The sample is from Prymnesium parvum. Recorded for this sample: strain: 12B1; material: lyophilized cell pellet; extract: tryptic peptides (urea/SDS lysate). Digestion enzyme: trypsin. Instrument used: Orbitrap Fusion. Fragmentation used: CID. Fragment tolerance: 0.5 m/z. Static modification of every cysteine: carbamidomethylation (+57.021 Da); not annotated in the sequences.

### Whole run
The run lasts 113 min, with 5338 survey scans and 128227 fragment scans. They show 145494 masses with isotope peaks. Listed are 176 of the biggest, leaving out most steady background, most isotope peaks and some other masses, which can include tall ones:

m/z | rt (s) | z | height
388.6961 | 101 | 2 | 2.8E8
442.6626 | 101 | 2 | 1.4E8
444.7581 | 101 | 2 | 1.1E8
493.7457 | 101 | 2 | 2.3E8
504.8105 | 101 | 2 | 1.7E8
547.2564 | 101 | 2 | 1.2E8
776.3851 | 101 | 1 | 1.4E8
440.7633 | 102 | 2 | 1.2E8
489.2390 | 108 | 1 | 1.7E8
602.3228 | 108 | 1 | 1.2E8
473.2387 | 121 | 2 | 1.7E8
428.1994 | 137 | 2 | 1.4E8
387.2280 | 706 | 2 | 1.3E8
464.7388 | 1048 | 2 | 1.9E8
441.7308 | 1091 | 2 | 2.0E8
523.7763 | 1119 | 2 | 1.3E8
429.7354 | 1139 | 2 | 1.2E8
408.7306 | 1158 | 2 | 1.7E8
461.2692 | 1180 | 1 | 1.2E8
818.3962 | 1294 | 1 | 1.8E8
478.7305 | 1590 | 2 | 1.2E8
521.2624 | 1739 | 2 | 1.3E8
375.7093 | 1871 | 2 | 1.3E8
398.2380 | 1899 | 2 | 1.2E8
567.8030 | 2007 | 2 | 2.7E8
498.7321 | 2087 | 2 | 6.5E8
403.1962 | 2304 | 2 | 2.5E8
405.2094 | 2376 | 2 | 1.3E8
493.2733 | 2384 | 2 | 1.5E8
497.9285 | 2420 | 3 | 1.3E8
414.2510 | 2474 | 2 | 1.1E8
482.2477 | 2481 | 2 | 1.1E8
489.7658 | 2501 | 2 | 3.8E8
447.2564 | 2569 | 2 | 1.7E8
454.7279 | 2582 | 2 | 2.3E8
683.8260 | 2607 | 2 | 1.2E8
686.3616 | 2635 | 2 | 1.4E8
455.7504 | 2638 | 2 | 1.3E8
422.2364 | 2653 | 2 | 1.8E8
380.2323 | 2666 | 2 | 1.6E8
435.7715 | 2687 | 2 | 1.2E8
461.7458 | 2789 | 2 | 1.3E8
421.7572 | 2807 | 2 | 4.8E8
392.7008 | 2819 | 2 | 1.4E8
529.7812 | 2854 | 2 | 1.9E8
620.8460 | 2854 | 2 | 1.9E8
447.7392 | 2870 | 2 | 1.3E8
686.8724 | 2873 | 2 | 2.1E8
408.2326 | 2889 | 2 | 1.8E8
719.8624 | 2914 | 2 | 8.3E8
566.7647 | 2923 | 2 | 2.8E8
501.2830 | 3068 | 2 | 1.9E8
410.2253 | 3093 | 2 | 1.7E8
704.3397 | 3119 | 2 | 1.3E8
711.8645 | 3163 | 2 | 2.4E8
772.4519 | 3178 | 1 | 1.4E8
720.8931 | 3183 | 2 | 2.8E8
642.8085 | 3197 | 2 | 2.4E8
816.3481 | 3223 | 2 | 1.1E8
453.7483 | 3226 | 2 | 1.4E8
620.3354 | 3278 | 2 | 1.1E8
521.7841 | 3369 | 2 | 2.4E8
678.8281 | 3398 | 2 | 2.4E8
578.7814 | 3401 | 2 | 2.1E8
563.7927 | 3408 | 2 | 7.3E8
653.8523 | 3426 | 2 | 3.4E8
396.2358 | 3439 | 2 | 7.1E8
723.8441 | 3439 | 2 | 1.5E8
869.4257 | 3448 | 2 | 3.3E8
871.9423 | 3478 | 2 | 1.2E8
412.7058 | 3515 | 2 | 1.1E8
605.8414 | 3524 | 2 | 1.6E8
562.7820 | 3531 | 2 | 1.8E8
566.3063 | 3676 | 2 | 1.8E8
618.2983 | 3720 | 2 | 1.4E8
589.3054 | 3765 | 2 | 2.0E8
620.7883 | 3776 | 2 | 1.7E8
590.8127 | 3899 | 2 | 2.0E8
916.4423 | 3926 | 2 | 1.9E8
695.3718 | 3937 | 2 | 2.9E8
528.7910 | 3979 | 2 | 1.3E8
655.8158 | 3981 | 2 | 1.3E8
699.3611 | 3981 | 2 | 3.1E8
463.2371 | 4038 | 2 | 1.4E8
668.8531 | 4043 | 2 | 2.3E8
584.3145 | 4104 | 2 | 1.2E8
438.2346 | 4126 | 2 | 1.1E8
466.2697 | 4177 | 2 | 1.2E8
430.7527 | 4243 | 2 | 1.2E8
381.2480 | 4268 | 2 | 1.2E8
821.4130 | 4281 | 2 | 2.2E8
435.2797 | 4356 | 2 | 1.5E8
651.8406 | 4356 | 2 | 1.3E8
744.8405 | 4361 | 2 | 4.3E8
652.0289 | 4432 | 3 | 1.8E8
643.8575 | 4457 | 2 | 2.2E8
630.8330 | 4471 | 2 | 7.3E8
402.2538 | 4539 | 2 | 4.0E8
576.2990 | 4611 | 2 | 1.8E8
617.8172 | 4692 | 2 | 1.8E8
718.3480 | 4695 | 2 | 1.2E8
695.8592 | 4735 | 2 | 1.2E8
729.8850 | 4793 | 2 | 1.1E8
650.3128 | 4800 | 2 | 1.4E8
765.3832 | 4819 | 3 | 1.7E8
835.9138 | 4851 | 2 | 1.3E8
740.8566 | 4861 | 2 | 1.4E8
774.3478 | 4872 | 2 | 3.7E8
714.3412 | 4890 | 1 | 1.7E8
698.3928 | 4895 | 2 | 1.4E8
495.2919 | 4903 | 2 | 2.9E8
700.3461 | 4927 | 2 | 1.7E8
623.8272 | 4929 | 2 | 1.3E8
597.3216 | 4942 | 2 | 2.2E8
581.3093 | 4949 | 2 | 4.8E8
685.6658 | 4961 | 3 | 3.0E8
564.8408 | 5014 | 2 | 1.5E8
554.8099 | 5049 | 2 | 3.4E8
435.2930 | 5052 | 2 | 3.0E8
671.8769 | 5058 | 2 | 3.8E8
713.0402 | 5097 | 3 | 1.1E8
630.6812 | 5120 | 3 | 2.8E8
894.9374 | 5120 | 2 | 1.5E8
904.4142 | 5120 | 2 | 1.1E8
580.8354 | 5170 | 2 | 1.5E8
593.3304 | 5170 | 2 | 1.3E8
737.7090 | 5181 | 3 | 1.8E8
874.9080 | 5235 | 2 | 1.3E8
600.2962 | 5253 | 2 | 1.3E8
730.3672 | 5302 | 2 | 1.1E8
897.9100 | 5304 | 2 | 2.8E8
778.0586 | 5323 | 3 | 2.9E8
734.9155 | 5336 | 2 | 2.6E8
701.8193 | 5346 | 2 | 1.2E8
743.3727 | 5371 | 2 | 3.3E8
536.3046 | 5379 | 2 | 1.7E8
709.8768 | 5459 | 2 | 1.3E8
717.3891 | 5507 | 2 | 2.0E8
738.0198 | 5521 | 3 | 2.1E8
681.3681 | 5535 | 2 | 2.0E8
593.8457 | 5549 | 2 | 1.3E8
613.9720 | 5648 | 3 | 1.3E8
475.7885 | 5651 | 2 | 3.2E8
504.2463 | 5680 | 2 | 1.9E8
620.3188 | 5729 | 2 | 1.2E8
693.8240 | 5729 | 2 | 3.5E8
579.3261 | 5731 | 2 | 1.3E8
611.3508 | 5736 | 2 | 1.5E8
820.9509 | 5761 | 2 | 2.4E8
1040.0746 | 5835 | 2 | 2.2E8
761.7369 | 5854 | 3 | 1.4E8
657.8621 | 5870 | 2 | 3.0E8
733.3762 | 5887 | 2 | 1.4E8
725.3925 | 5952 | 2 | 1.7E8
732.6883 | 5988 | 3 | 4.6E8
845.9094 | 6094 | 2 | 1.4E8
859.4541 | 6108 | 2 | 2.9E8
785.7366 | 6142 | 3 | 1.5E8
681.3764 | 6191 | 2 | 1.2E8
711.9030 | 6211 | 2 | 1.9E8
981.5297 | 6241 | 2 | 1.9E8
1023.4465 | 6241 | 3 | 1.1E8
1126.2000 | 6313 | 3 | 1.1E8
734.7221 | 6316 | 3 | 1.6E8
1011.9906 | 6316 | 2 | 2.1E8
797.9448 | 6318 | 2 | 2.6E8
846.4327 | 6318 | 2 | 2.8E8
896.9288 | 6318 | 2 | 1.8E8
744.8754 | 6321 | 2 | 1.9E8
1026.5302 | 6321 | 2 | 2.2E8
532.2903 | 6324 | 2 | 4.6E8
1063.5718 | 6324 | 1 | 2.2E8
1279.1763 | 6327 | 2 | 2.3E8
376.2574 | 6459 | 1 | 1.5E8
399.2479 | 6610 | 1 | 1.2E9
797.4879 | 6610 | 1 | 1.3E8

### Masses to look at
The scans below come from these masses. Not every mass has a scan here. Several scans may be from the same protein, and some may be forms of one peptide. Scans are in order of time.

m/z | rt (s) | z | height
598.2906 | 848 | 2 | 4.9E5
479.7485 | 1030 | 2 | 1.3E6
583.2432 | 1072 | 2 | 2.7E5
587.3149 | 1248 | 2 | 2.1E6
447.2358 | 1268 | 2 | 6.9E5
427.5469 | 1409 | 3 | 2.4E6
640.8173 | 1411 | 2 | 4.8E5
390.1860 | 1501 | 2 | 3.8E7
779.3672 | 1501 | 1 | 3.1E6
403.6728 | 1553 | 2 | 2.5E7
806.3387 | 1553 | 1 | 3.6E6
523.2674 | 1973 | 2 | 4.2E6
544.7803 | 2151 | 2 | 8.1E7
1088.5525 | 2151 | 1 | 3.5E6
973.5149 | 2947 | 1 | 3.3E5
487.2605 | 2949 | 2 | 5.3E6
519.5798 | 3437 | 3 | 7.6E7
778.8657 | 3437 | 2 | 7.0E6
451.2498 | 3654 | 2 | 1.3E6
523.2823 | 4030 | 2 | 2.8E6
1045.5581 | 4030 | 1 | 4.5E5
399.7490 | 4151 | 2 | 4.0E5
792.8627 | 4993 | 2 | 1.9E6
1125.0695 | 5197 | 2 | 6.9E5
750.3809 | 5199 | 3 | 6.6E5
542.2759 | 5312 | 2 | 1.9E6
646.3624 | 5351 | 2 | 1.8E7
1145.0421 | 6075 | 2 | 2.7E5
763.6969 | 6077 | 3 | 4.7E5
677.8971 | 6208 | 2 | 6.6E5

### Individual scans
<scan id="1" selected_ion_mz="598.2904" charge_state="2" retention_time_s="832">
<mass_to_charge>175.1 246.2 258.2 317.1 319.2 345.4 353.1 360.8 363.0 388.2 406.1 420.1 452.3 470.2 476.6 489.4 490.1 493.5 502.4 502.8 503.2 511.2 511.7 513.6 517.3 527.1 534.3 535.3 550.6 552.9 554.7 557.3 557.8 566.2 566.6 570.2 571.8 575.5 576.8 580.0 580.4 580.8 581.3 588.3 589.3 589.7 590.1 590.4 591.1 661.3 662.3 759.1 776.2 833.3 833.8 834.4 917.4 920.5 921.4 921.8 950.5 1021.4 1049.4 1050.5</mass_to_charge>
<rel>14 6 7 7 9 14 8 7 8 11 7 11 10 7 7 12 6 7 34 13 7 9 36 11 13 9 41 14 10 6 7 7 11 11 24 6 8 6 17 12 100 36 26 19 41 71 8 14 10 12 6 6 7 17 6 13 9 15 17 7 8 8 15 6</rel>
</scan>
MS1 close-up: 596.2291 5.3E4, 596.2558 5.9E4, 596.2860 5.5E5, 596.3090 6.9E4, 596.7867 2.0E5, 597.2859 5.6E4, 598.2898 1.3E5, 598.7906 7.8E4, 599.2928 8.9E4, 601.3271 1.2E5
Annotation: 246.2 = y2 +VK, 317.1 = y3 +A, 388.2 = y4 +A, 489.4 = y5 +T, 590.4 = y6 +T, 661.3 = y7 +A, 833.3 = y9 +GD, 920.5 = y10 +S, 511.7 = y11 2+ +T, 554.7 = y12 2+ +S, 175.1 = b2 +SS, 420.1 = b5 +TSG, 950.5 = b11, 502.4 = y11-H2O 2+, 258.2 = b3-H2O, 517.3 = b6-H2O, 588.3 = b7-H2O, 589.7 = precursor-H2O 2+, 662.3 = y7 13C
Leading candidate: SSTSGDATTAAVK
Confidence: 0.99
Source protein: protein disulfide-isomerase (AB1Y20_015103, A0AB34K0D5)

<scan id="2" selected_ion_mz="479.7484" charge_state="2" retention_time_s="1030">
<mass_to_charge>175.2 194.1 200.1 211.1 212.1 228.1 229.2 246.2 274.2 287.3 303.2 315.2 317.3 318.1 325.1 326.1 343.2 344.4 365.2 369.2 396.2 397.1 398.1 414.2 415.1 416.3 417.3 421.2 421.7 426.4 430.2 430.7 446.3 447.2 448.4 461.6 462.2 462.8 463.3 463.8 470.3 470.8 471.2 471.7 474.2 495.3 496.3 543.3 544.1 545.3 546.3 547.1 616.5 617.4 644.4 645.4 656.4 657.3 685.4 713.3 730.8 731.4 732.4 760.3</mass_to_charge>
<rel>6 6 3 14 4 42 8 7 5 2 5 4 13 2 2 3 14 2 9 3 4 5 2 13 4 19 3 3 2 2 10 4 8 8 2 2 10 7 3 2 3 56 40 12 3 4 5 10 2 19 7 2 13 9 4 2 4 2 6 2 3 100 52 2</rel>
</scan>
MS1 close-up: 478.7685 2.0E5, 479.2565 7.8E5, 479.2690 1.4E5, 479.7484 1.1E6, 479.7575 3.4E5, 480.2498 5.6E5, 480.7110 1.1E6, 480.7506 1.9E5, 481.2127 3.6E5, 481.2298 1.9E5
Annotation: 175.2 = y1 +R, 246.2 = y2 +A, 317.3 = y3 +A, 416.3 = y4 +V, 545.3 = y5 +E, 616.5 = y6 +A, 731.4 = y7 +D, 430.2 = y8 2+ +Q, 228.1 = b2 +VQ, 343.2 = b3 +D, 414.2 = b4 +A, 543.3 = b5 +E, 211.1 = b2-NH3, 325.1 = b3-H2O, 326.1 = b3-NH3, 396.2 = b4-H2O, 397.1 = b4-NH3, 200.1 = a2, 315.2 = a3, 685.4 = a7, 470.8 = precursor-H2O 2+, 415.1 = b4 13C, 417.3 = y4 13C, 544.1 = b5 13C, 546.3 = y5 13C, 732.4 = y7 13C
Leading candidate: VQDAEVAAR
Confidence: 0.99
Source protein: SHSP domain-containing protein (AB1Y20_009361, A0AB34K1U6)

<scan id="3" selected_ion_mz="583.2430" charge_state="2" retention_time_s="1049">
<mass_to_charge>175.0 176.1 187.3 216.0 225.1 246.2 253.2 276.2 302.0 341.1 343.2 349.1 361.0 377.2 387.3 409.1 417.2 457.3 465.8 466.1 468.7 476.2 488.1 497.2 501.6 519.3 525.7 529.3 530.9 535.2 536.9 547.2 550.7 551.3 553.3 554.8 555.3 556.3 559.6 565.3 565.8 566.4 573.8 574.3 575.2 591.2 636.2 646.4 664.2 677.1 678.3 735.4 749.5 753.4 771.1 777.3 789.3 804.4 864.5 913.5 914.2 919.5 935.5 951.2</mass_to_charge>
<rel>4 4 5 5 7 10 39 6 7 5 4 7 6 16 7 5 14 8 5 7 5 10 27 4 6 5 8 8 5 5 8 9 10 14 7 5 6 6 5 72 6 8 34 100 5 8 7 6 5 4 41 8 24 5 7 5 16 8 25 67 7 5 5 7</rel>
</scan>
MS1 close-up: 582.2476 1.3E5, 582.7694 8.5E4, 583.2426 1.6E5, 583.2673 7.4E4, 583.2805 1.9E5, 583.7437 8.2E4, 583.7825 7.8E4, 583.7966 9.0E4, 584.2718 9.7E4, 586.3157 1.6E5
Annotation: 276.2 = y2 +EK, 377.2 = y3 +T, 476.2 = y4 +V, 591.2 = y5 +D, 678.3 = y6 +S, 749.5 = y7 +A, 864.5 = y8 +D, 302.0 = b3 +GDE, 417.2 = b4 +D, 488.1 = b5 +A, 789.3 = b8 +SDV, 771.1 = b8-H2O, 547.2 = a6, 574.3 = precursor-H2O 2+
Leading candidate: GDEDASDVTEK
Confidence: 0.99
Source protein: protein disulfide-isomerase (AB1Y20_015103, A0AB34K0D5)

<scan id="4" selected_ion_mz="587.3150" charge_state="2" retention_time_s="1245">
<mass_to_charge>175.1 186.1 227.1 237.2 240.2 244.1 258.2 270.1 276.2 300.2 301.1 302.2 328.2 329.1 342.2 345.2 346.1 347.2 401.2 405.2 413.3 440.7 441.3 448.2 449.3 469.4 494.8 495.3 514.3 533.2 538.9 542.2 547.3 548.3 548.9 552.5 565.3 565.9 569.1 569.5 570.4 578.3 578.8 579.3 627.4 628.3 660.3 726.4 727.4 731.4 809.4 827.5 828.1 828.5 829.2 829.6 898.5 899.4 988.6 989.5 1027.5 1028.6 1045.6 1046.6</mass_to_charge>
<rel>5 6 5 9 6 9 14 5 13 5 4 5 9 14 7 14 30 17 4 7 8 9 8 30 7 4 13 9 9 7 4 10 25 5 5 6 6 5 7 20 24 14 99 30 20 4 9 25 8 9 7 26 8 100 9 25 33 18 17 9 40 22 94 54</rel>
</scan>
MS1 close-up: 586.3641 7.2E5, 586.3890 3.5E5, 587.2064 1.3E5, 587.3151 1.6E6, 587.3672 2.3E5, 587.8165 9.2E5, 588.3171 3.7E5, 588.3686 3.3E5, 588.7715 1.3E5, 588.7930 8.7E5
Annotation: 276.2 = y2 +EK, 347.2 = y3 +A, 448.2 = y4 +T, 547.3 = y5 +V, 660.3 = y6 +I, 731.4 = y7 +A, 828.5 = y8 +P, 988.6 = y9 +C, 494.8 = y9 2+, 1045.6 = y10 +G, 186.1 = b2 +KG, 346.1 = b3 +C, 514.3 = b5 +PA, 627.4 = b6 +I, 726.4 = b7 +V, 827.5 = b8 +T, 898.5 = b9 +A, 1027.5 = b10 +E, 258.2 = y2-H2O, 328.2 = b3-H2O, 329.1 = b3-NH3, 809.4 = b8-H2O, 578.8 = precursor-H2O 2+, 449.3 = y4 13C, 548.3 = y5 13C, 628.3 = b6 13C, 727.4 = b7 13C, 899.4 = b9 13C, 989.5 = y9 13C, 1046.6 = y10 13C
Leading candidate: KGCPAIVTAEK
Confidence: 0.99
Source protein: Uncharacterized protein (AB1Y20_001293, A0AB34KC49)

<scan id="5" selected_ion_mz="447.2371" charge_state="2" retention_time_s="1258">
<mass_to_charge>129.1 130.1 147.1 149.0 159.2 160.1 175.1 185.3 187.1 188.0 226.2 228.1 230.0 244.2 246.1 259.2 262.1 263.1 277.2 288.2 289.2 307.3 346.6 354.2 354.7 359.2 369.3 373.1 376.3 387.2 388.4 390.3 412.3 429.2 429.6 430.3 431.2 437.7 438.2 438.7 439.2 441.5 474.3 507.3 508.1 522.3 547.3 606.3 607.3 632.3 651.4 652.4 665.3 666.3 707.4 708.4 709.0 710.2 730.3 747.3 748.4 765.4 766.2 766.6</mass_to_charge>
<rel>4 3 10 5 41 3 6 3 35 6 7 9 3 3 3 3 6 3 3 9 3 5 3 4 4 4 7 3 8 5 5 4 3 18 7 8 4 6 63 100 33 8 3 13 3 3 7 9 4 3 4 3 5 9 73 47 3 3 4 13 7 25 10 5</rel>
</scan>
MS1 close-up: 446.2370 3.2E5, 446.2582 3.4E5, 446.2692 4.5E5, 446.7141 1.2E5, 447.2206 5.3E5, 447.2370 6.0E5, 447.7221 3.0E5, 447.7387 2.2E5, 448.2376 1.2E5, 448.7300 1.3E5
Annotation: 147.1 = y1 +K, 262.1 = y2 +D, 522.3 = y4 +FL, 651.4 = y5 +E, 765.4 = y6 +N, 632.3 = b5, 747.3 = b6 +D, 129.1 = y1-H2O, 244.2 = y2-H2O, 226.2 = b2-NH3, 354.2 = b3-H2O, 730.3 = b6-NH3, 438.7 = precursor-H2O 2+, 766.2 = y6 13C
Leading candidate: KNEFLDK
Confidence: 0.85
Other possibilities: something else (confidence 0.15)
Source protein: NADH dehydrogenase [ubiquinone] 1 alpha subcomplex subunit 6 (AB1Y20_002291, A0AB34J8R1)

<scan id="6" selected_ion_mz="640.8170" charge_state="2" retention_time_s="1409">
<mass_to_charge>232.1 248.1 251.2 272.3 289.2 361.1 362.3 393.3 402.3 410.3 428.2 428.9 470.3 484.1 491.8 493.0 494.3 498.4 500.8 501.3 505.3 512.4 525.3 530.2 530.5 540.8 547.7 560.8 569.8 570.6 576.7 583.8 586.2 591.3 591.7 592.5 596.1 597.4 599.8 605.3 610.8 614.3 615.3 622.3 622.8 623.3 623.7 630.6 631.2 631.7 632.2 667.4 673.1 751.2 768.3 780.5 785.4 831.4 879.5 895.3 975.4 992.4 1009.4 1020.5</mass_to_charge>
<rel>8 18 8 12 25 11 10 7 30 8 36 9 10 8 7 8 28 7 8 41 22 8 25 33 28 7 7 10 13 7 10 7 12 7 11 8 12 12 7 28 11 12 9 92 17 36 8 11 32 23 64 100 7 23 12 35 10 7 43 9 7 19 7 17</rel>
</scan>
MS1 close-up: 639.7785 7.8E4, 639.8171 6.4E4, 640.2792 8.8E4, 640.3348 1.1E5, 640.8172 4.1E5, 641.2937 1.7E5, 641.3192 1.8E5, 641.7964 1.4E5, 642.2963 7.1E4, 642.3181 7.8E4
Annotation: 289.2 = y2 +NR, 402.3 = y3 +I, 530.2 = y4 +Q, 667.4 = y5 +H, 780.5 = y6 +I, 505.3 = y8 2+ +ND, 569.8 = y9 2+ +E, 605.3 = y10 2+ +A, 272.3 = b3 +AAE, 501.3 = b5 +ND, 614.3 = b6 +I, 751.2 = b7 +H, 879.5 = b8 +Q, 992.4 = b9 +I, 512.4 = y4-H2O, 484.1 = b5-NH3, 597.4 = b6-NH3, 975.4 = b9-NH3, 632.2 = precursor-H2O 2+
Leading candidate: AAENDIHQINR
Confidence: 0.99
Source protein: NADH dehydrogenase [ubiquinone] 1 alpha subcomplex subunit 6 (AB1Y20_002291, A0AB34J8R1)

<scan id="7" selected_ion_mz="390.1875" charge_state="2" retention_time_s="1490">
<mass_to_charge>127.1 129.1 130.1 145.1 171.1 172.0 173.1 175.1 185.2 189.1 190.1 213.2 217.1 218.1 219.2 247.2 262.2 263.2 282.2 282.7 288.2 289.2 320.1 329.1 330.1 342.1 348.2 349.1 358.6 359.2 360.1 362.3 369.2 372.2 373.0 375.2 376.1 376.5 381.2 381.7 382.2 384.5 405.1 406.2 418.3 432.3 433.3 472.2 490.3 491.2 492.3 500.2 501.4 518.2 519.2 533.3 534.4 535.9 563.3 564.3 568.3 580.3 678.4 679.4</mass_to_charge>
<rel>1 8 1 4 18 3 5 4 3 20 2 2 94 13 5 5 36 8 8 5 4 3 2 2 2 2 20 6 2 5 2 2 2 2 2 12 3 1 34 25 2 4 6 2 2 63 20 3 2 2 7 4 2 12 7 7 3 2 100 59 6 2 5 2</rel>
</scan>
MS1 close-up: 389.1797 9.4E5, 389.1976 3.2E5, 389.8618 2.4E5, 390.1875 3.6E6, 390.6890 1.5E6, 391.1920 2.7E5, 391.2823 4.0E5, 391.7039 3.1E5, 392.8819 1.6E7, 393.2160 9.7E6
Annotation: 175.1 = y1 +R, 262.2 = y2 +S, 375.2 = y3 +I, 432.3 = y4 +G, 563.3 = y5 +M, 282.2 = y5 2+, 678.4 = y6 +D, 217.1 = b2 +TD, 348.2 = b3 +M, 405.1 = b4 +G, 518.2 = b5 +I, 500.2 = b5-H2O, 189.1 = a2, 381.2 = precursor-H2O 2+, 376.1 = y3 13C, 406.2 = b4 13C, 433.3 = y4 13C, 679.4 = y6 13C
Leading candidate: TDMGISR
Confidence: 0.99
Source protein: Uncharacterized protein (AB1Y20_001293, A0AB34KC49)

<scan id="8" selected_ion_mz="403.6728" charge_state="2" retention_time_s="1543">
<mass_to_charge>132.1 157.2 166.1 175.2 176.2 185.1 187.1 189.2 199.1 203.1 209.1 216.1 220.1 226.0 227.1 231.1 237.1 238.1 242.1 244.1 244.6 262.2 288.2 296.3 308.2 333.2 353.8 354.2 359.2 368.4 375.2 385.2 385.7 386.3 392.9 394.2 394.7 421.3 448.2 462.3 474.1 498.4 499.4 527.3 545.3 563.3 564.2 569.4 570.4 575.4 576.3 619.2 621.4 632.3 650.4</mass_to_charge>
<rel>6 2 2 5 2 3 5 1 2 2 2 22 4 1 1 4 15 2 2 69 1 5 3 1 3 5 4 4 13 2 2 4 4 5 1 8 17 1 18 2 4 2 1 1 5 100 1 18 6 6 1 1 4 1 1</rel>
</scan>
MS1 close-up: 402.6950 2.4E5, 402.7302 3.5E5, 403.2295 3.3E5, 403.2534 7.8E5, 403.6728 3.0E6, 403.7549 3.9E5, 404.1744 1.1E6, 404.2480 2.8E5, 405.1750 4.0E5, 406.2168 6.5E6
Annotation: 175.2 = y1 +R, 262.2 = y2 +S, 333.2 = y3 +A, 448.2 = y4 +D, 563.3 = y5 +D, 375.2 = y6 2+ +W, 244.1 = b2 +GW, 359.2 = b3 +D, 474.1 = b4 +D, 216.1 = a2, 394.7 = precursor-H2O 2+, 564.2 = y5 13C
Leading candidate: GWDDASR
Confidence: 0.99
Source protein: Uncharacterized protein (AB1Y20_001293, A0AB34KC49)

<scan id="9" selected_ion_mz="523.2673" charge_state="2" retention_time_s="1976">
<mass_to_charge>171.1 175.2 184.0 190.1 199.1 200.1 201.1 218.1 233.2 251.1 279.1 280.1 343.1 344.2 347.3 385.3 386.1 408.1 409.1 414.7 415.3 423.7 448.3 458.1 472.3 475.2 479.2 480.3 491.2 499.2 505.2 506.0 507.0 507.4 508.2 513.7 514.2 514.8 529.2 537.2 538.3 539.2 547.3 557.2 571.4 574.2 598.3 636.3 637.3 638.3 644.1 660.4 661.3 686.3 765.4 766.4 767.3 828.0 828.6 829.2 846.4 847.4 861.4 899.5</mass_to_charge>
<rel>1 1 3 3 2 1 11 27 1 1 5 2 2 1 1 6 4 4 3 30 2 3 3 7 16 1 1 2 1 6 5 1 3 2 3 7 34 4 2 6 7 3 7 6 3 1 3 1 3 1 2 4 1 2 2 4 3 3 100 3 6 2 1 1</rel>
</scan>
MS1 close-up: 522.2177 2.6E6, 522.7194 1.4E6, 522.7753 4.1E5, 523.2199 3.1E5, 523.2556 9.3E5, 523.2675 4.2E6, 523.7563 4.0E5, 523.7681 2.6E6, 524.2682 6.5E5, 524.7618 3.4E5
Against scan 4, the neutral mass is about 128.10 Da lighter. Recurring here: that scan's y4, y5, y6 and y8. Moved by the same mass: that scan's b3 to 218.1 (b2 here), b6 to 499.2 (b5 here), b7 to 598.3 (b6 here).
Annotation: 448.3 = y4, 547.3 = y5 +V, 660.4 = y6 +I, 828.6 = y8 +PA, 414.7 = y8 2+, 218.1 = b2 +GC, 499.2 = b5 +PAI, 598.3 = b6 +V, 201.1 = b2-NH3, 190.1 = a2, 514.2 = precursor-H2O 2+, 661.3 = y6 13C
Leading candidate: GCPAIVTAEK
Confidence: 0.99
Source protein: Uncharacterized protein (AB1Y20_001293, A0AB34KC49)

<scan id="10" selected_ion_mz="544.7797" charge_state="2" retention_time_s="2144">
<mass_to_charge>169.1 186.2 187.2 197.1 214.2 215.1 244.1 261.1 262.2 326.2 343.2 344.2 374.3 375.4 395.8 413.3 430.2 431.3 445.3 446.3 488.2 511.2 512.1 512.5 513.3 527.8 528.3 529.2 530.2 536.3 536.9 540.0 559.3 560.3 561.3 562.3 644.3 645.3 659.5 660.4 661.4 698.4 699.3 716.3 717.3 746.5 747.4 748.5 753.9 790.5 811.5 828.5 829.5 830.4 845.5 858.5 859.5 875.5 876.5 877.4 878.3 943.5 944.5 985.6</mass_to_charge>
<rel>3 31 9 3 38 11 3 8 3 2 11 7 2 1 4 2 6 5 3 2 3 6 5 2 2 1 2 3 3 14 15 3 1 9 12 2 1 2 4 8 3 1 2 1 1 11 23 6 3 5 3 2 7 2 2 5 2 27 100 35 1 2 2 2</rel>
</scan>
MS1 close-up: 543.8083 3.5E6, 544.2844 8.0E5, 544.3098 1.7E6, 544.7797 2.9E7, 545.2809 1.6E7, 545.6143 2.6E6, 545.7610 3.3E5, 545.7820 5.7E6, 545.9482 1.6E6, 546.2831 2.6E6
Annotation: 261.1 = y2 +NK, 374.3 = y3 +I, 445.3 = y4 +A, 560.3 = y5 +D, 659.5 = y6 +V, 746.5 = y7 +S, 875.5 = y8 +E, 214.2 = b2 +NV, 343.2 = b3 +E, 430.2 = b4 +S, 529.2 = b5 +V, 644.3 = b6 +D, 828.5 = b8 +AI, 244.1 = y2-NH3, 858.5 = y8-NH3, 197.1 = b2-NH3, 326.2 = b3-NH3, 511.2 = b5-H2O, 811.5 = b8-NH3, 186.2 = a2, 859.5 = y8-NH3 13C
Leading candidate: NVESVDAINK
Confidence: 0.99
Source protein: Uncharacterized protein (AB1Y20_001293, A0AB34KC49)

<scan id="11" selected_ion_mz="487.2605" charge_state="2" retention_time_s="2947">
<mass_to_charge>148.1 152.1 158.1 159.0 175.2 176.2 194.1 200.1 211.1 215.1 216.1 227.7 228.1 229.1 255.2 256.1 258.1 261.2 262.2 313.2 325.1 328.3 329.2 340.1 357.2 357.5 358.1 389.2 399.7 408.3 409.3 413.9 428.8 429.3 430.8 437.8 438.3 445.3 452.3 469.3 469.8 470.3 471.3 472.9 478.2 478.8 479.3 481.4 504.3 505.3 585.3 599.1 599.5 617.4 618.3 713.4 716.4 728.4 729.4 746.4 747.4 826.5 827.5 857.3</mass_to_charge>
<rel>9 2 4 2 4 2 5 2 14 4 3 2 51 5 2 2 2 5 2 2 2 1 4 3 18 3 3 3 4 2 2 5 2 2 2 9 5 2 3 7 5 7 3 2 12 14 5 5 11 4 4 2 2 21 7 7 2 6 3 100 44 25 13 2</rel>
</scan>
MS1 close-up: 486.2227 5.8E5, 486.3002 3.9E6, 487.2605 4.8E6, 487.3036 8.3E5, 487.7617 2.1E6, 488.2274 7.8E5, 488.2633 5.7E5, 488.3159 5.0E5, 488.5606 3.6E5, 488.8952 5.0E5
Annotation: 148.1 = y1 +E, 261.2 = y2 +L, 389.2 = y3 +K, 504.3 = y4 +D, 617.4 = y5 +L, 746.4 = y6 +E, 437.8 = y7 2+ +Q, 228.1 = b2 +VQ, 357.2 = b3 +E, 470.3 = b4 +L, 585.3 = b5 +D, 713.4 = b6 +K, 826.5 = b7 +L, 728.4 = y6-H2O, 857.3 = y7-NH3, 211.1 = b2-NH3, 340.1 = b3-NH3, 452.3 = b4-H2O, 200.1 = a2, 329.2 = a3, 478.2 = precursor-H2O 2+, 471.3 = b4 13C, 505.3 = y4 13C, 618.3 = y5 13C, 747.4 = y6 13C, 827.5 = b7 13C
Leading candidate: VQELDKLE
Confidence: 0.99
Source protein: AP complex subunit sigma (AB1Y20_013845, A0AB34IGN4)

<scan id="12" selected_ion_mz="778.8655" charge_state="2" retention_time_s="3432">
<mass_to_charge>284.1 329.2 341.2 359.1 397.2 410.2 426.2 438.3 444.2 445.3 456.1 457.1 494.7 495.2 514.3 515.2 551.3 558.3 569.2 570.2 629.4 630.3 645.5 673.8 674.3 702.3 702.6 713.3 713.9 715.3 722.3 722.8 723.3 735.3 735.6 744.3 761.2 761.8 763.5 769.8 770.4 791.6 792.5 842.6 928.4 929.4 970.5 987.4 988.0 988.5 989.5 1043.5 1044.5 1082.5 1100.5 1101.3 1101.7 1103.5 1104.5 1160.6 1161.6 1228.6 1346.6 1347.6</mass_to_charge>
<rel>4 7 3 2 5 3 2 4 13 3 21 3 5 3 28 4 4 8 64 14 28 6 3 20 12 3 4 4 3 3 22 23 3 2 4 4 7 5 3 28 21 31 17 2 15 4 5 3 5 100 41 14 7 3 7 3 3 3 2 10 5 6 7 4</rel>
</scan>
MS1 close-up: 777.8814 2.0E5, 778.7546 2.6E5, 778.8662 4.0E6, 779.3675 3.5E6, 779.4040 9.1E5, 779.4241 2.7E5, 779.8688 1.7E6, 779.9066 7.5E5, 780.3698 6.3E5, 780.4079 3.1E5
Annotation: 329.2 = y3 +GPR, 514.3 = y5 +GK, 629.4 = y6 +D, 988.5 = y9 +PFD, 1103.5 = y10 +D, 1160.6 = y11 +G, 645.5 = y12 2+ +E, 1346.6 = y13 +G, 673.8 = y13 2+, 722.8 = y14 2+ +P, 397.2 = b4, 569.2 = b6 +GD, 928.4 = b9 +PFD, 1043.5 = b10 +D, 1100.5 = b11 +G, 1228.6 = b12 +K, 970.5 = y9-H2O, 551.3 = b6-H2O, 1082.5 = b11-H2O, 426.2 = a5, 769.8 = precursor-H2O 2+, 515.2 = y5 13C, 570.2 = b6 13C, 630.3 = y6 13C, 929.4 = b9 13C, 989.5 = y9 13C, 1044.5 = b10 13C, 1101.3 = b11 13C, 1104.5 = y10 13C, 1161.6 = y11 13C, 1347.6 = y13 13C
Leading candidate: LPGEGDPFDDGKGPR
Confidence: 0.99
Source protein: Uncharacterized protein (AB1Y20_001293, A0AB34KC49)

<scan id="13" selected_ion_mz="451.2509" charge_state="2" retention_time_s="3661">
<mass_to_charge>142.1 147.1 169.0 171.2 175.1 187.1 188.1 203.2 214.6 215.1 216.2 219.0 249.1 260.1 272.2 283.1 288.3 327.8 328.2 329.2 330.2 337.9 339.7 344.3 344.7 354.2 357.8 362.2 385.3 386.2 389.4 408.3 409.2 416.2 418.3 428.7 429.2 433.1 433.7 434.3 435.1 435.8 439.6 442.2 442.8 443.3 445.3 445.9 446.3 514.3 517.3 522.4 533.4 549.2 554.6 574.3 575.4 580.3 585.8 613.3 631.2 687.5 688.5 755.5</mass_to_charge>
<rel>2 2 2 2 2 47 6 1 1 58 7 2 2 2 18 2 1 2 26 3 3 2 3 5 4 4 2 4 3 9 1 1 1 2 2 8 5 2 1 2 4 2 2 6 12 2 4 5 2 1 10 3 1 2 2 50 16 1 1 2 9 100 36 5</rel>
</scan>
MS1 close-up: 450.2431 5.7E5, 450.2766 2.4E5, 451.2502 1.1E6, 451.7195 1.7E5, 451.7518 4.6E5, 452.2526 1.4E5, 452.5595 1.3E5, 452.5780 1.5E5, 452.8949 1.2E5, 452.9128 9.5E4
Annotation: 147.1 = y1 +K, 517.3 = y5, 574.3 = y6 +G, 687.5 = y7 +L, 344.3 = y7 2+, 215.1 = b2 +DV, 328.2 = b3 +L, 385.3 = b4 +G, 755.5 = b8, 429.2 = y4-NH3, 187.1 = a2, 575.4 = y6 13C, 688.5 = y7 13C
Leading candidate: DVLGADALK
Confidence: 0.99
Source protein: PH domain-containing protein (AB1Y20_013405, A0AB34IIZ9)

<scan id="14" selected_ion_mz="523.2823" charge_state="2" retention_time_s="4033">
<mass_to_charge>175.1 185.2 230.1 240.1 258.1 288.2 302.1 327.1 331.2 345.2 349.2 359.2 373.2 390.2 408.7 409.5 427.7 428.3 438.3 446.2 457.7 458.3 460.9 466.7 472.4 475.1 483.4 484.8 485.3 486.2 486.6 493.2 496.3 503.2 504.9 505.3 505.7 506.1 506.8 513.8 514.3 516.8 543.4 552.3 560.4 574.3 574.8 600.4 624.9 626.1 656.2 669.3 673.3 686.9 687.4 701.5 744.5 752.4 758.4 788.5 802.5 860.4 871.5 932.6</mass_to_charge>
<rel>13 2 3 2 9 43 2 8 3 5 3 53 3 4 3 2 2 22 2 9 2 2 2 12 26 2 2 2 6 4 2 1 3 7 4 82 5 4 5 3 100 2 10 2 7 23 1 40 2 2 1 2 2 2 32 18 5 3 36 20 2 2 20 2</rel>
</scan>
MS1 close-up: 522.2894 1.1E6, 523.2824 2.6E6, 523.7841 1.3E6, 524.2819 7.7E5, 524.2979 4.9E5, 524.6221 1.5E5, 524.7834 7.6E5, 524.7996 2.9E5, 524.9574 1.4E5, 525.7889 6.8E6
Annotation: 175.1 = y1 +R, 288.2 = y2 +L, 359.2 = y3 +A, 472.4 = y4 +L, 543.4 = y5 +A, 600.4 = y6 +G, 701.5 = y7 +T, 788.5 = y8 +S, 438.3 = y9 2+ +S, 466.7 = y10 2+ +G, 258.1 = b3 +(+42.01)-AGS, 345.2 = b4 +S, 446.2 = b5 +T, 503.2 = b6 +G, 574.3 = b7 +A, 687.4 = b8 +L, 758.4 = b9 +A, 871.5 = b10 +L, 327.1 = b4-H2O, 428.3 = b5-H2O, 485.3 = b6-H2O, 230.1 = a3, 514.3 = precursor-H2O 2+
Leading candidate: (+42.01)-AGSSTGALALR
Confidence: 0.99
Source protein: NADH dehydrogenase [ubiquinone] 1 alpha subcomplex subunit 6 (AB1Y20_002291, A0AB34J8R1)

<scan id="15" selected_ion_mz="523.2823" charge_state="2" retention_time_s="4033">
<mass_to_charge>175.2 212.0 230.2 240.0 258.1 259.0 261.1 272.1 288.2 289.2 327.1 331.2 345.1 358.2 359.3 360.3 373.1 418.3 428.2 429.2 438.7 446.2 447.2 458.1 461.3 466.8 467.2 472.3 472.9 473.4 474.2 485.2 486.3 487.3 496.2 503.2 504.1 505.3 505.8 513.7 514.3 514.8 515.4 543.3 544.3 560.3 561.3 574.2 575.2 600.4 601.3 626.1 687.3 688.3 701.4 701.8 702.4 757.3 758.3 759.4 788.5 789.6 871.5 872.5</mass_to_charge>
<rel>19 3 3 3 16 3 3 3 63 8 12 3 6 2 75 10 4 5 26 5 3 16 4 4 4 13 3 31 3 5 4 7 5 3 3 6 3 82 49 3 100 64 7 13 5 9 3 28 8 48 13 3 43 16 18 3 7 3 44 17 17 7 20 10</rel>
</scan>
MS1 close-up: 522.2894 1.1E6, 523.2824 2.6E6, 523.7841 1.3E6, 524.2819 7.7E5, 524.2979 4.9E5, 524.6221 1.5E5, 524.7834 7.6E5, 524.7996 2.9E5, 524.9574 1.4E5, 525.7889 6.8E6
Same precursor as scan 14 and at about the same time. Shared peaks include scan 14's y2, y3, y4, y5, y6, y7, y8 and y10 2+.
Annotation: 175.2 = y1 +R, 288.2 = y2 +L, 359.3 = y3 +A, 472.3 = y4 +L, 543.3 = y5 +A, 600.4 = y6 +G, 701.4 = y7 +T, 788.5 = y8 +S, 466.8 = y10 2+ +GS, 258.1 = b3 +(+42.01)-AGS, 345.1 = b4 +S, 446.2 = b5 +T, 503.2 = b6 +G, 574.2 = b7 +A, 687.3 = b8 +L, 758.3 = b9 +A, 871.5 = b10 +L, 240.0 = b3-H2O, 327.1 = b4-H2O, 428.2 = b5-H2O, 485.2 = b6-H2O, 514.3 = precursor-H2O 2+, 360.3 = y3 13C, 429.2 = b5-H2O 13C, 447.2 = b5 13C, 544.3 = y5 13C, 575.2 = b7 13C, 601.3 = y6 13C, 688.3 = b8 13C, 759.4 = b9 13C, 789.6 = y8 13C, 872.5 = b10 13C
Leading candidate: (+42.01)-AGSSTGALALR
Confidence: 0.99
Source protein: NADH dehydrogenase [ubiquinone] 1 alpha subcomplex subunit 6 (AB1Y20_002291, A0AB34J8R1)

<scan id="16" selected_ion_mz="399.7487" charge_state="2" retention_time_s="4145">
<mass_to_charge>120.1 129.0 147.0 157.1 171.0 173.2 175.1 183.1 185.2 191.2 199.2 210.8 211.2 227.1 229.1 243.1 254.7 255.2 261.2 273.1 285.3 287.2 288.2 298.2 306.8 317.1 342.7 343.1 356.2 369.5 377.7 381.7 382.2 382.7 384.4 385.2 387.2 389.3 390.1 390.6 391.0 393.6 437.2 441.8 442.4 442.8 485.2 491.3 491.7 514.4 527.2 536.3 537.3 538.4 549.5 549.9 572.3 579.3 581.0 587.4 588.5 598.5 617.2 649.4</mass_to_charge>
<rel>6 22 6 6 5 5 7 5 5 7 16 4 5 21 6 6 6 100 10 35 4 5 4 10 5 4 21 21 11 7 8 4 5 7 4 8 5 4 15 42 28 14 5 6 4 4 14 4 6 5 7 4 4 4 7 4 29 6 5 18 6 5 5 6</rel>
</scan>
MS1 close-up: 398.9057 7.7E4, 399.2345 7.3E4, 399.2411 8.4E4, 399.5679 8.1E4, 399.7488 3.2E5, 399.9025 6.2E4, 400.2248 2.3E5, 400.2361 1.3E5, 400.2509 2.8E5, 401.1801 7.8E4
Annotation: 175.1 = y1 +R, 485.2 = y4 +GRP, 572.3 = y5 +S, 227.1 = b2 +LL, 527.2 = b5 +SGR, 199.2 = a2, 255.2 = b5-H2O 2+ or y2-NH3, 390.6 = precursor-H2O 2+
Leading candidate: LLSGRPR
Confidence: 0.60
Other possibilities: something else (confidence 0.40)
Source protein: Piezo non-specific cation channel R-Ras-binding domain-containing protein (AB1Y20_022271, A0AB34JIV9), if the peptide is right

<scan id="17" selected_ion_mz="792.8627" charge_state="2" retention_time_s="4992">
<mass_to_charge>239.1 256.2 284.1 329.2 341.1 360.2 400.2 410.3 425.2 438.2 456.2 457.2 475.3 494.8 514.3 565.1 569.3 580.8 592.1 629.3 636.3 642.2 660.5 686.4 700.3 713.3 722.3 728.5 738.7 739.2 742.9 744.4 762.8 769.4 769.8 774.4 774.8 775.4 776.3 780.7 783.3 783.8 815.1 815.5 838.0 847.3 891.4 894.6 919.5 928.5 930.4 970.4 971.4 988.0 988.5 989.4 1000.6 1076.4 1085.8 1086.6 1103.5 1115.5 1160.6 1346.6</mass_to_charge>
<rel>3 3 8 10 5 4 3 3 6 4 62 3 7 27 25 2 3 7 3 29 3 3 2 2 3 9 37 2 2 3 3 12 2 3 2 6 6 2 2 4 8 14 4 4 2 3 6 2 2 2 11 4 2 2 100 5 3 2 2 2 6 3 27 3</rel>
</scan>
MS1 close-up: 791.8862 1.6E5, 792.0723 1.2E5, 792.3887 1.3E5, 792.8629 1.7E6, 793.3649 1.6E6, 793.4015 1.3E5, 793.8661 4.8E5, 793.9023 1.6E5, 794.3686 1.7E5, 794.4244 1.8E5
Compared with scan 12, the neutral mass is about 27.99 Da heavier. The peaks in common include scan 12's y3, y5, y6, y9, y10, y11 and y13. Moved by the same mass: scan 12's b4 to 425.2.
Annotation: 329.2 = y3 +GPR, 514.3 = y5 +GK, 629.3 = y6 +D, 744.4 = y7 +D, 891.4 = y8 +F, 988.5 = y9 +P, 494.8 = y9 2+, 1103.5 = y10 +D, 1160.6 = y11 +G, 580.8 = y11 2+, 1346.6 = y13 +GE, 722.3 = y14 2+ +P, 239.1 = b2 +(+27.99)-LP, 425.2 = b4 +GE, 970.4 = y9-H2O, 713.3 = y14-H2O 2+, 569.3 = a6, 783.8 = precursor-H2O 2+, 989.4 = y9 13C
Leading candidate: (+27.99)-LPGEGDPFDDGKGPR
Confidence: 0.90
Source protein: Uncharacterized protein (AB1Y20_001293, A0AB34KC49)

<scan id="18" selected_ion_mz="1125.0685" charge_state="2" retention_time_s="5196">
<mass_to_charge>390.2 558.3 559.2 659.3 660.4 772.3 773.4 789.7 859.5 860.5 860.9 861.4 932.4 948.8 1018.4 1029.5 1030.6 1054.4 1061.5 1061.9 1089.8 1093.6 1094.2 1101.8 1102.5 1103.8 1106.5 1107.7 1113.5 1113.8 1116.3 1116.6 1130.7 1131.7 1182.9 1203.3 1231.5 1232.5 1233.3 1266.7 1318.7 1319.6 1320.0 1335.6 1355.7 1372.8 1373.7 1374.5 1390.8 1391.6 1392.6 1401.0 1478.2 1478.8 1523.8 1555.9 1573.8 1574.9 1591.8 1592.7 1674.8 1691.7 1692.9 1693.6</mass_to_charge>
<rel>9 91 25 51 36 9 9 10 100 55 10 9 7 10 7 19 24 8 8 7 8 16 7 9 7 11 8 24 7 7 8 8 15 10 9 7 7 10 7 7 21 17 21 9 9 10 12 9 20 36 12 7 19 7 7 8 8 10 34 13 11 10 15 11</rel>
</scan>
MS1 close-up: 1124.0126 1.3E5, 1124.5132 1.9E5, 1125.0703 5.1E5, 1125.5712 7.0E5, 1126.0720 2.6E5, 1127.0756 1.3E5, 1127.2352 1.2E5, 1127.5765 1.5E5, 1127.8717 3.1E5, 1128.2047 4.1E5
Annotation: 390.2 = y3 +SQR, 558.3 = y5 +PA, 659.3 = y6 +T, 772.3 = y7 +L, 859.5 = y8 +S, 1029.5 = y10 +GI, 1130.7 = y11 +T, 1231.5 = y12 +T, 1318.7 = y13 +S, 1591.8 = y16 +DSA, 773.4 = b7, 1018.4 = b10 +SAS, 1390.8 = b14, 1113.5 = y11-NH3, 1102.5 = b11-NH3, 1373.7 = b14-NH3, 1674.8 = b17-NH3, 1116.3 = precursor-H2O 2+, 559.2 = y5 13C, 1131.7 = y11 13C, 1319.6 = y13 13C, 1374.5 = b14-NH3 13C, 1592.7 = y16 13C
Leading candidate: LIVSNMDSASTTGISLTPASQR
Confidence: 0.99
Source protein: SAM domain-containing protein (AB1Y20_003281, A0AB34JCZ4)

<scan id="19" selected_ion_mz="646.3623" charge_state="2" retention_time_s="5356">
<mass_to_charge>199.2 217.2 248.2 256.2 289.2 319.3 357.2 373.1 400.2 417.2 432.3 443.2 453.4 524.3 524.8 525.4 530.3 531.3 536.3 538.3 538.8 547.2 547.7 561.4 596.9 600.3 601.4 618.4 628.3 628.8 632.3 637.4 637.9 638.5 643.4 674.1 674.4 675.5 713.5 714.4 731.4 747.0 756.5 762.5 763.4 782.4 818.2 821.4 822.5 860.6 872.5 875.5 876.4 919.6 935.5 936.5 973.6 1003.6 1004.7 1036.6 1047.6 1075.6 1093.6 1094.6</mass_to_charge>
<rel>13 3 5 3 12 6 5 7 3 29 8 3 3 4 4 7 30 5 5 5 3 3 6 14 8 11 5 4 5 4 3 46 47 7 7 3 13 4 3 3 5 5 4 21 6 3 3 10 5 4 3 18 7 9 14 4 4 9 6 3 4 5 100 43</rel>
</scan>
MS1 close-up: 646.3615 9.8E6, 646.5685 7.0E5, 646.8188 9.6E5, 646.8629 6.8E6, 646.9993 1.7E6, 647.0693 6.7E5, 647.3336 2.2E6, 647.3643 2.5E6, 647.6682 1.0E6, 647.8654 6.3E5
Annotation: 289.2 = y2 +NR, 417.2 = y3 +Q, 530.3 = y4 +L, 643.4 = y5 +L, 756.5 = y6 +L, 919.6 = y7 +Y, 1047.6 = y8 +Q, 524.3 = y8 2+, 373.1 = b3 +MIQ, 536.3 = b4 +Y, 762.5 = b6 +LL, 875.5 = b7 +L, 1003.6 = b8 +Q, 400.2 = y3-NH3, 632.3 = b5-NH3, 217.2 = a2, 637.4 = precursor-H2O 2+, 531.3 = y4 13C, 763.4 = b6 13C, 876.4 = b7 13C, 1004.7 = b8 13C
Leading candidate: MIQYLLLQNR
Confidence: 0.99
Source protein: AP complex subunit sigma (AB1Y20_013845, A0AB34IGN4)

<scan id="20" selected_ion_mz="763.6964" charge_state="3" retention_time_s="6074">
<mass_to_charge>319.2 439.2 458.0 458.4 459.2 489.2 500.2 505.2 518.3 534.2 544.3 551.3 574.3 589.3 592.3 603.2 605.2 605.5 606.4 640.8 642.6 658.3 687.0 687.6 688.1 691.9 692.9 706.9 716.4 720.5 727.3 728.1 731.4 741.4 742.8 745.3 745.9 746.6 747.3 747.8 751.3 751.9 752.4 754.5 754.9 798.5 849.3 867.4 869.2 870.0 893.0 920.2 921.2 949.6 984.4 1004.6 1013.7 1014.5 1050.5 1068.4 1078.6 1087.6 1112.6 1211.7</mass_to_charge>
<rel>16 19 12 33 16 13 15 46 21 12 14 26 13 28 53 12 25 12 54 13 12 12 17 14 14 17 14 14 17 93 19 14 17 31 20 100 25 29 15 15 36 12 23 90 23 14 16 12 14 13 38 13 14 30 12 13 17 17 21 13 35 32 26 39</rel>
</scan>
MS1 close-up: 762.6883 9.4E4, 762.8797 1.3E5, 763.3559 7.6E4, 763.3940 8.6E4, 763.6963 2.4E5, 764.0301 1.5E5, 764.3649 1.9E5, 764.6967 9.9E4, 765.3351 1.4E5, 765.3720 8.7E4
Annotation: 319.2 = y3 +GSR, 505.2 = y5 +DA, 592.3 = y6 +S, 949.6 = y9 +EDI, 1078.6 = y10 +E, 589.3 = y11 2+ +V, 1013.7 = b9, 1112.6 = b10 +V, 1211.7 = b11 +V, 606.4 = b11 2+, 893.0 = b16 2+, 1014.5 = b19 2+ +DAG, 574.3 = y6-H2O, 518.3 = b5-H2O
Leading candidate: VLPPEQYEGVVEEDISDAGSR
Confidence: 0.90
Source protein: protein disulfide-isomerase (AB1Y20_015103, A0AB34K0D5)

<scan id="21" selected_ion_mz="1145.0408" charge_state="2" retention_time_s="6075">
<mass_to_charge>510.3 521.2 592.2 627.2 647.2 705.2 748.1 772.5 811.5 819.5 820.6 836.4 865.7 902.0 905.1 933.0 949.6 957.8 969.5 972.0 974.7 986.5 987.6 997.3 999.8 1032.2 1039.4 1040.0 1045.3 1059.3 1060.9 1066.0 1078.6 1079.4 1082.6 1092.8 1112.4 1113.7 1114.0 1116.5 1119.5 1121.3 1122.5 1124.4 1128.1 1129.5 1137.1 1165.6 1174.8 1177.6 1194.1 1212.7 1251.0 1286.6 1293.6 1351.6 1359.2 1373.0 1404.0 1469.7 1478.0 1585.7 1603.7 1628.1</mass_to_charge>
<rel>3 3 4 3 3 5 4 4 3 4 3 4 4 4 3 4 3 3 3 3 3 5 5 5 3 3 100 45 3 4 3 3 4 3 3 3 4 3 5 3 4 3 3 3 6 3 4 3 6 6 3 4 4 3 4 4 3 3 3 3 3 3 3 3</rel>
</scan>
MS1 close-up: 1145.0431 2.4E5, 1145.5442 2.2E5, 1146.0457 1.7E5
Same neutral mass as scan 20, in a different charge state and at about the same time. Shared peaks include scan 20's b10, y6 and y9.
Annotation: 592.2 = y6, 949.6 = y9 +EDI, 1177.6 = y11 +VE, 1039.4 = y19 2+, 1112.4 = b10, 1469.7 = b13 +VEE, 647.2 = b6-NH3
Leading candidate: VLPPEQYEGVVEEDISDAGSR
Confidence: 0.90
Source protein: protein disulfide-isomerase (AB1Y20_015103, A0AB34K0D5)

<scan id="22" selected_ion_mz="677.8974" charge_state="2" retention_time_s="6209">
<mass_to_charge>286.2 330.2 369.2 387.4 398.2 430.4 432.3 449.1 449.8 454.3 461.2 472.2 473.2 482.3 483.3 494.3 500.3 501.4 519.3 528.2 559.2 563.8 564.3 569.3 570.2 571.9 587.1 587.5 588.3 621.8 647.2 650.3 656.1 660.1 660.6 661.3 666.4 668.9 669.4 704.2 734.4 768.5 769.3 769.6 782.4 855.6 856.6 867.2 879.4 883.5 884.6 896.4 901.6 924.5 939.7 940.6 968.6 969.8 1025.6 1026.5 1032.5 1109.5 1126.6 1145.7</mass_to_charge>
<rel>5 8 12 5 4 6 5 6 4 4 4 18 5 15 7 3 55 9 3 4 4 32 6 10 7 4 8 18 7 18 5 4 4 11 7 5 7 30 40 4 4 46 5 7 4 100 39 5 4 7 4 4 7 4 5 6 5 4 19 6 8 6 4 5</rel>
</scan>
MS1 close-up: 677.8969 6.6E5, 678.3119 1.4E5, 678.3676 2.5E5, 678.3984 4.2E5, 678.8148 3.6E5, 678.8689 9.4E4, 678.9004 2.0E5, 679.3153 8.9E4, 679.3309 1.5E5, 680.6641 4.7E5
Annotation: 430.4 = y4, 768.5 = y7 +PLQ, 855.6 = y8 +S, 968.6 = y9 +L, 1025.6 = y10 +G, 1126.6 = y11 +T, 563.8 = y11 2+, 330.2 = b3 +DLT, 500.3 = b5 +GL, 587.5 = b6 +S, 369.2 = b4-H2O, 482.3 = b5-H2O, 569.3 = b6-H2O, 666.4 = b7-H2O, 472.2 = a5, 668.9 = precursor-H2O 2+, 501.4 = b5 13C, 588.3 = b6 13C, 856.6 = y8 13C, 1026.5 = y10 13C
Leading candidate: DLTGLSPLQLAVK
Confidence: 0.99
Source protein: Ion transport domain-containing protein (AB1Y20_005058, A0AB34J363)

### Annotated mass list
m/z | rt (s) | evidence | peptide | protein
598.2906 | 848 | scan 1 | SSTSGDATTAAVK | protein disulfide-isomerase (A0AB34K0D5)
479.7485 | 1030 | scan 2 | VQDAEVAAR | SHSP domain-containing protein (A0AB34K1U6)
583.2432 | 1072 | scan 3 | GDEDASDVTEK | protein disulfide-isomerase (A0AB34K0D5)
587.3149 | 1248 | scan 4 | KGCPAIVTAEK | Uncharacterized protein (A0AB34KC49)
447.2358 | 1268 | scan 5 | KNEFLDK | NADH dehydrogenase [ubiquinone] 1 alpha subcomplex subunit 6 (A0AB34J8R1)
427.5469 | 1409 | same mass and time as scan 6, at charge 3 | AAENDIHQINR | NADH dehydrogenase [ubiquinone] 1 alpha subcomplex subunit 6 (A0AB34J8R1)
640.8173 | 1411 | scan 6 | AAENDIHQINR | NADH dehydrogenase [ubiquinone] 1 alpha subcomplex subunit 6 (A0AB34J8R1)
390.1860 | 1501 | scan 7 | TDMGISR | Uncharacterized protein (A0AB34KC49)
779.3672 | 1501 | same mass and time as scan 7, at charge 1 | TDMGISR | Uncharacterized protein (A0AB34KC49)
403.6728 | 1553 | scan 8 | GWDDASR | Uncharacterized protein (A0AB34KC49)
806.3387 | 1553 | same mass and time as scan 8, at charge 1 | GWDDASR | Uncharacterized protein (A0AB34KC49)
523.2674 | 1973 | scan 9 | GCPAIVTAEK | Uncharacterized protein (A0AB34KC49)
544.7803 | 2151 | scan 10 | NVESVDAINK | Uncharacterized protein (A0AB34KC49)
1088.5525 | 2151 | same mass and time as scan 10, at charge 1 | NVESVDAINK | Uncharacterized protein (A0AB34KC49)
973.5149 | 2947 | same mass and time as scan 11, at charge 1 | VQELDKLE | AP complex subunit sigma (A0AB34IGN4)
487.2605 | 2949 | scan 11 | VQELDKLE | AP complex subunit sigma (A0AB34IGN4)
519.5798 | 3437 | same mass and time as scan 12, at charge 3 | LPGEGDPFDDGKGPR | Uncharacterized protein (A0AB34KC49)
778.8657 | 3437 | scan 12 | LPGEGDPFDDGKGPR | Uncharacterized protein (A0AB34KC49)
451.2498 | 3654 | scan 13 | DVLGADALK | PH domain-containing protein (A0AB34IIZ9)
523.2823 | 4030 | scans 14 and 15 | (+42.01)-AGSSTGALALR | NADH dehydrogenase [ubiquinone] 1 alpha subcomplex subunit 6 (A0AB34J8R1)
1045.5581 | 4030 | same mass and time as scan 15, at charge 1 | (+42.01)-AGSSTGALALR | NADH dehydrogenase [ubiquinone] 1 alpha subcomplex subunit 6 (A0AB34J8R1)
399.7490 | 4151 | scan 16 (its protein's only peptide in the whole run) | LLSGRPR (uncertain) | Piezo non-specific cation channel R-Ras-binding domain-containing protein (A0AB34JIV9), if the peptide is right (rests on one peptide)
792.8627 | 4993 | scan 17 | (+27.99)-LPGEGDPFDDGKGPR | Uncharacterized protein (A0AB34KC49)
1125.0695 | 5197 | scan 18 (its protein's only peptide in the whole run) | LIVSNMDSASTTGISLTPASQR | SAM domain-containing protein (A0AB34JCZ4) (rests on one peptide)
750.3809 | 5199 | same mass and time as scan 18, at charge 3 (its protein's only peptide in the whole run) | LIVSNMDSASTTGISLTPASQR | SAM domain-containing protein (A0AB34JCZ4) (rests on one peptide)
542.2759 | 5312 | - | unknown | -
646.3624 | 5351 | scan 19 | MIQYLLLQNR | AP complex subunit sigma (A0AB34IGN4)
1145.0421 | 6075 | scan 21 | VLPPEQYEGVVEEDISDAGSR | protein disulfide-isomerase (A0AB34K0D5)
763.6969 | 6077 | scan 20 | VLPPEQYEGVVEEDISDAGSR | protein disulfide-isomerase (A0AB34K0D5)
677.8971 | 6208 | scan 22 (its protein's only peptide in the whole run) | DLTGLSPLQLAVK | Ion transport domain-containing protein (A0AB34J363) (rests on one peptide)

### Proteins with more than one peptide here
- Scans 1, 3, 20 and 21: 3 peptides of protein disulfide-isomerase (AB1Y20_015103, A0AB34K0D5). These scans cover residues 375-385 and 401-434 of its 518 residues.
- Scans 4, 7, 8, 9, 10, 12 and 17: 6 peptides of Uncharacterized protein (AB1Y20_001293, A0AB34KC49). These scans cover residues 38-52, 60-66, 120-129, 141-151 and 176-182 of its 192 residues.
- Scans 5, 6, 14 and 15: 3 peptides of NADH dehydrogenase [ubiquinone] 1 alpha subcomplex subunit 6 (AB1Y20_002291, A0AB34J8R1). These scans cover residues 2-12, 71-81 and 122-128 of its 133 residues.
- Scans 11 and 19: 2 peptides of AP complex subunit sigma (AB1Y20_013845, A0AB34IGN4). These scans cover residues 1-10 and 135-142 of its 142 residues.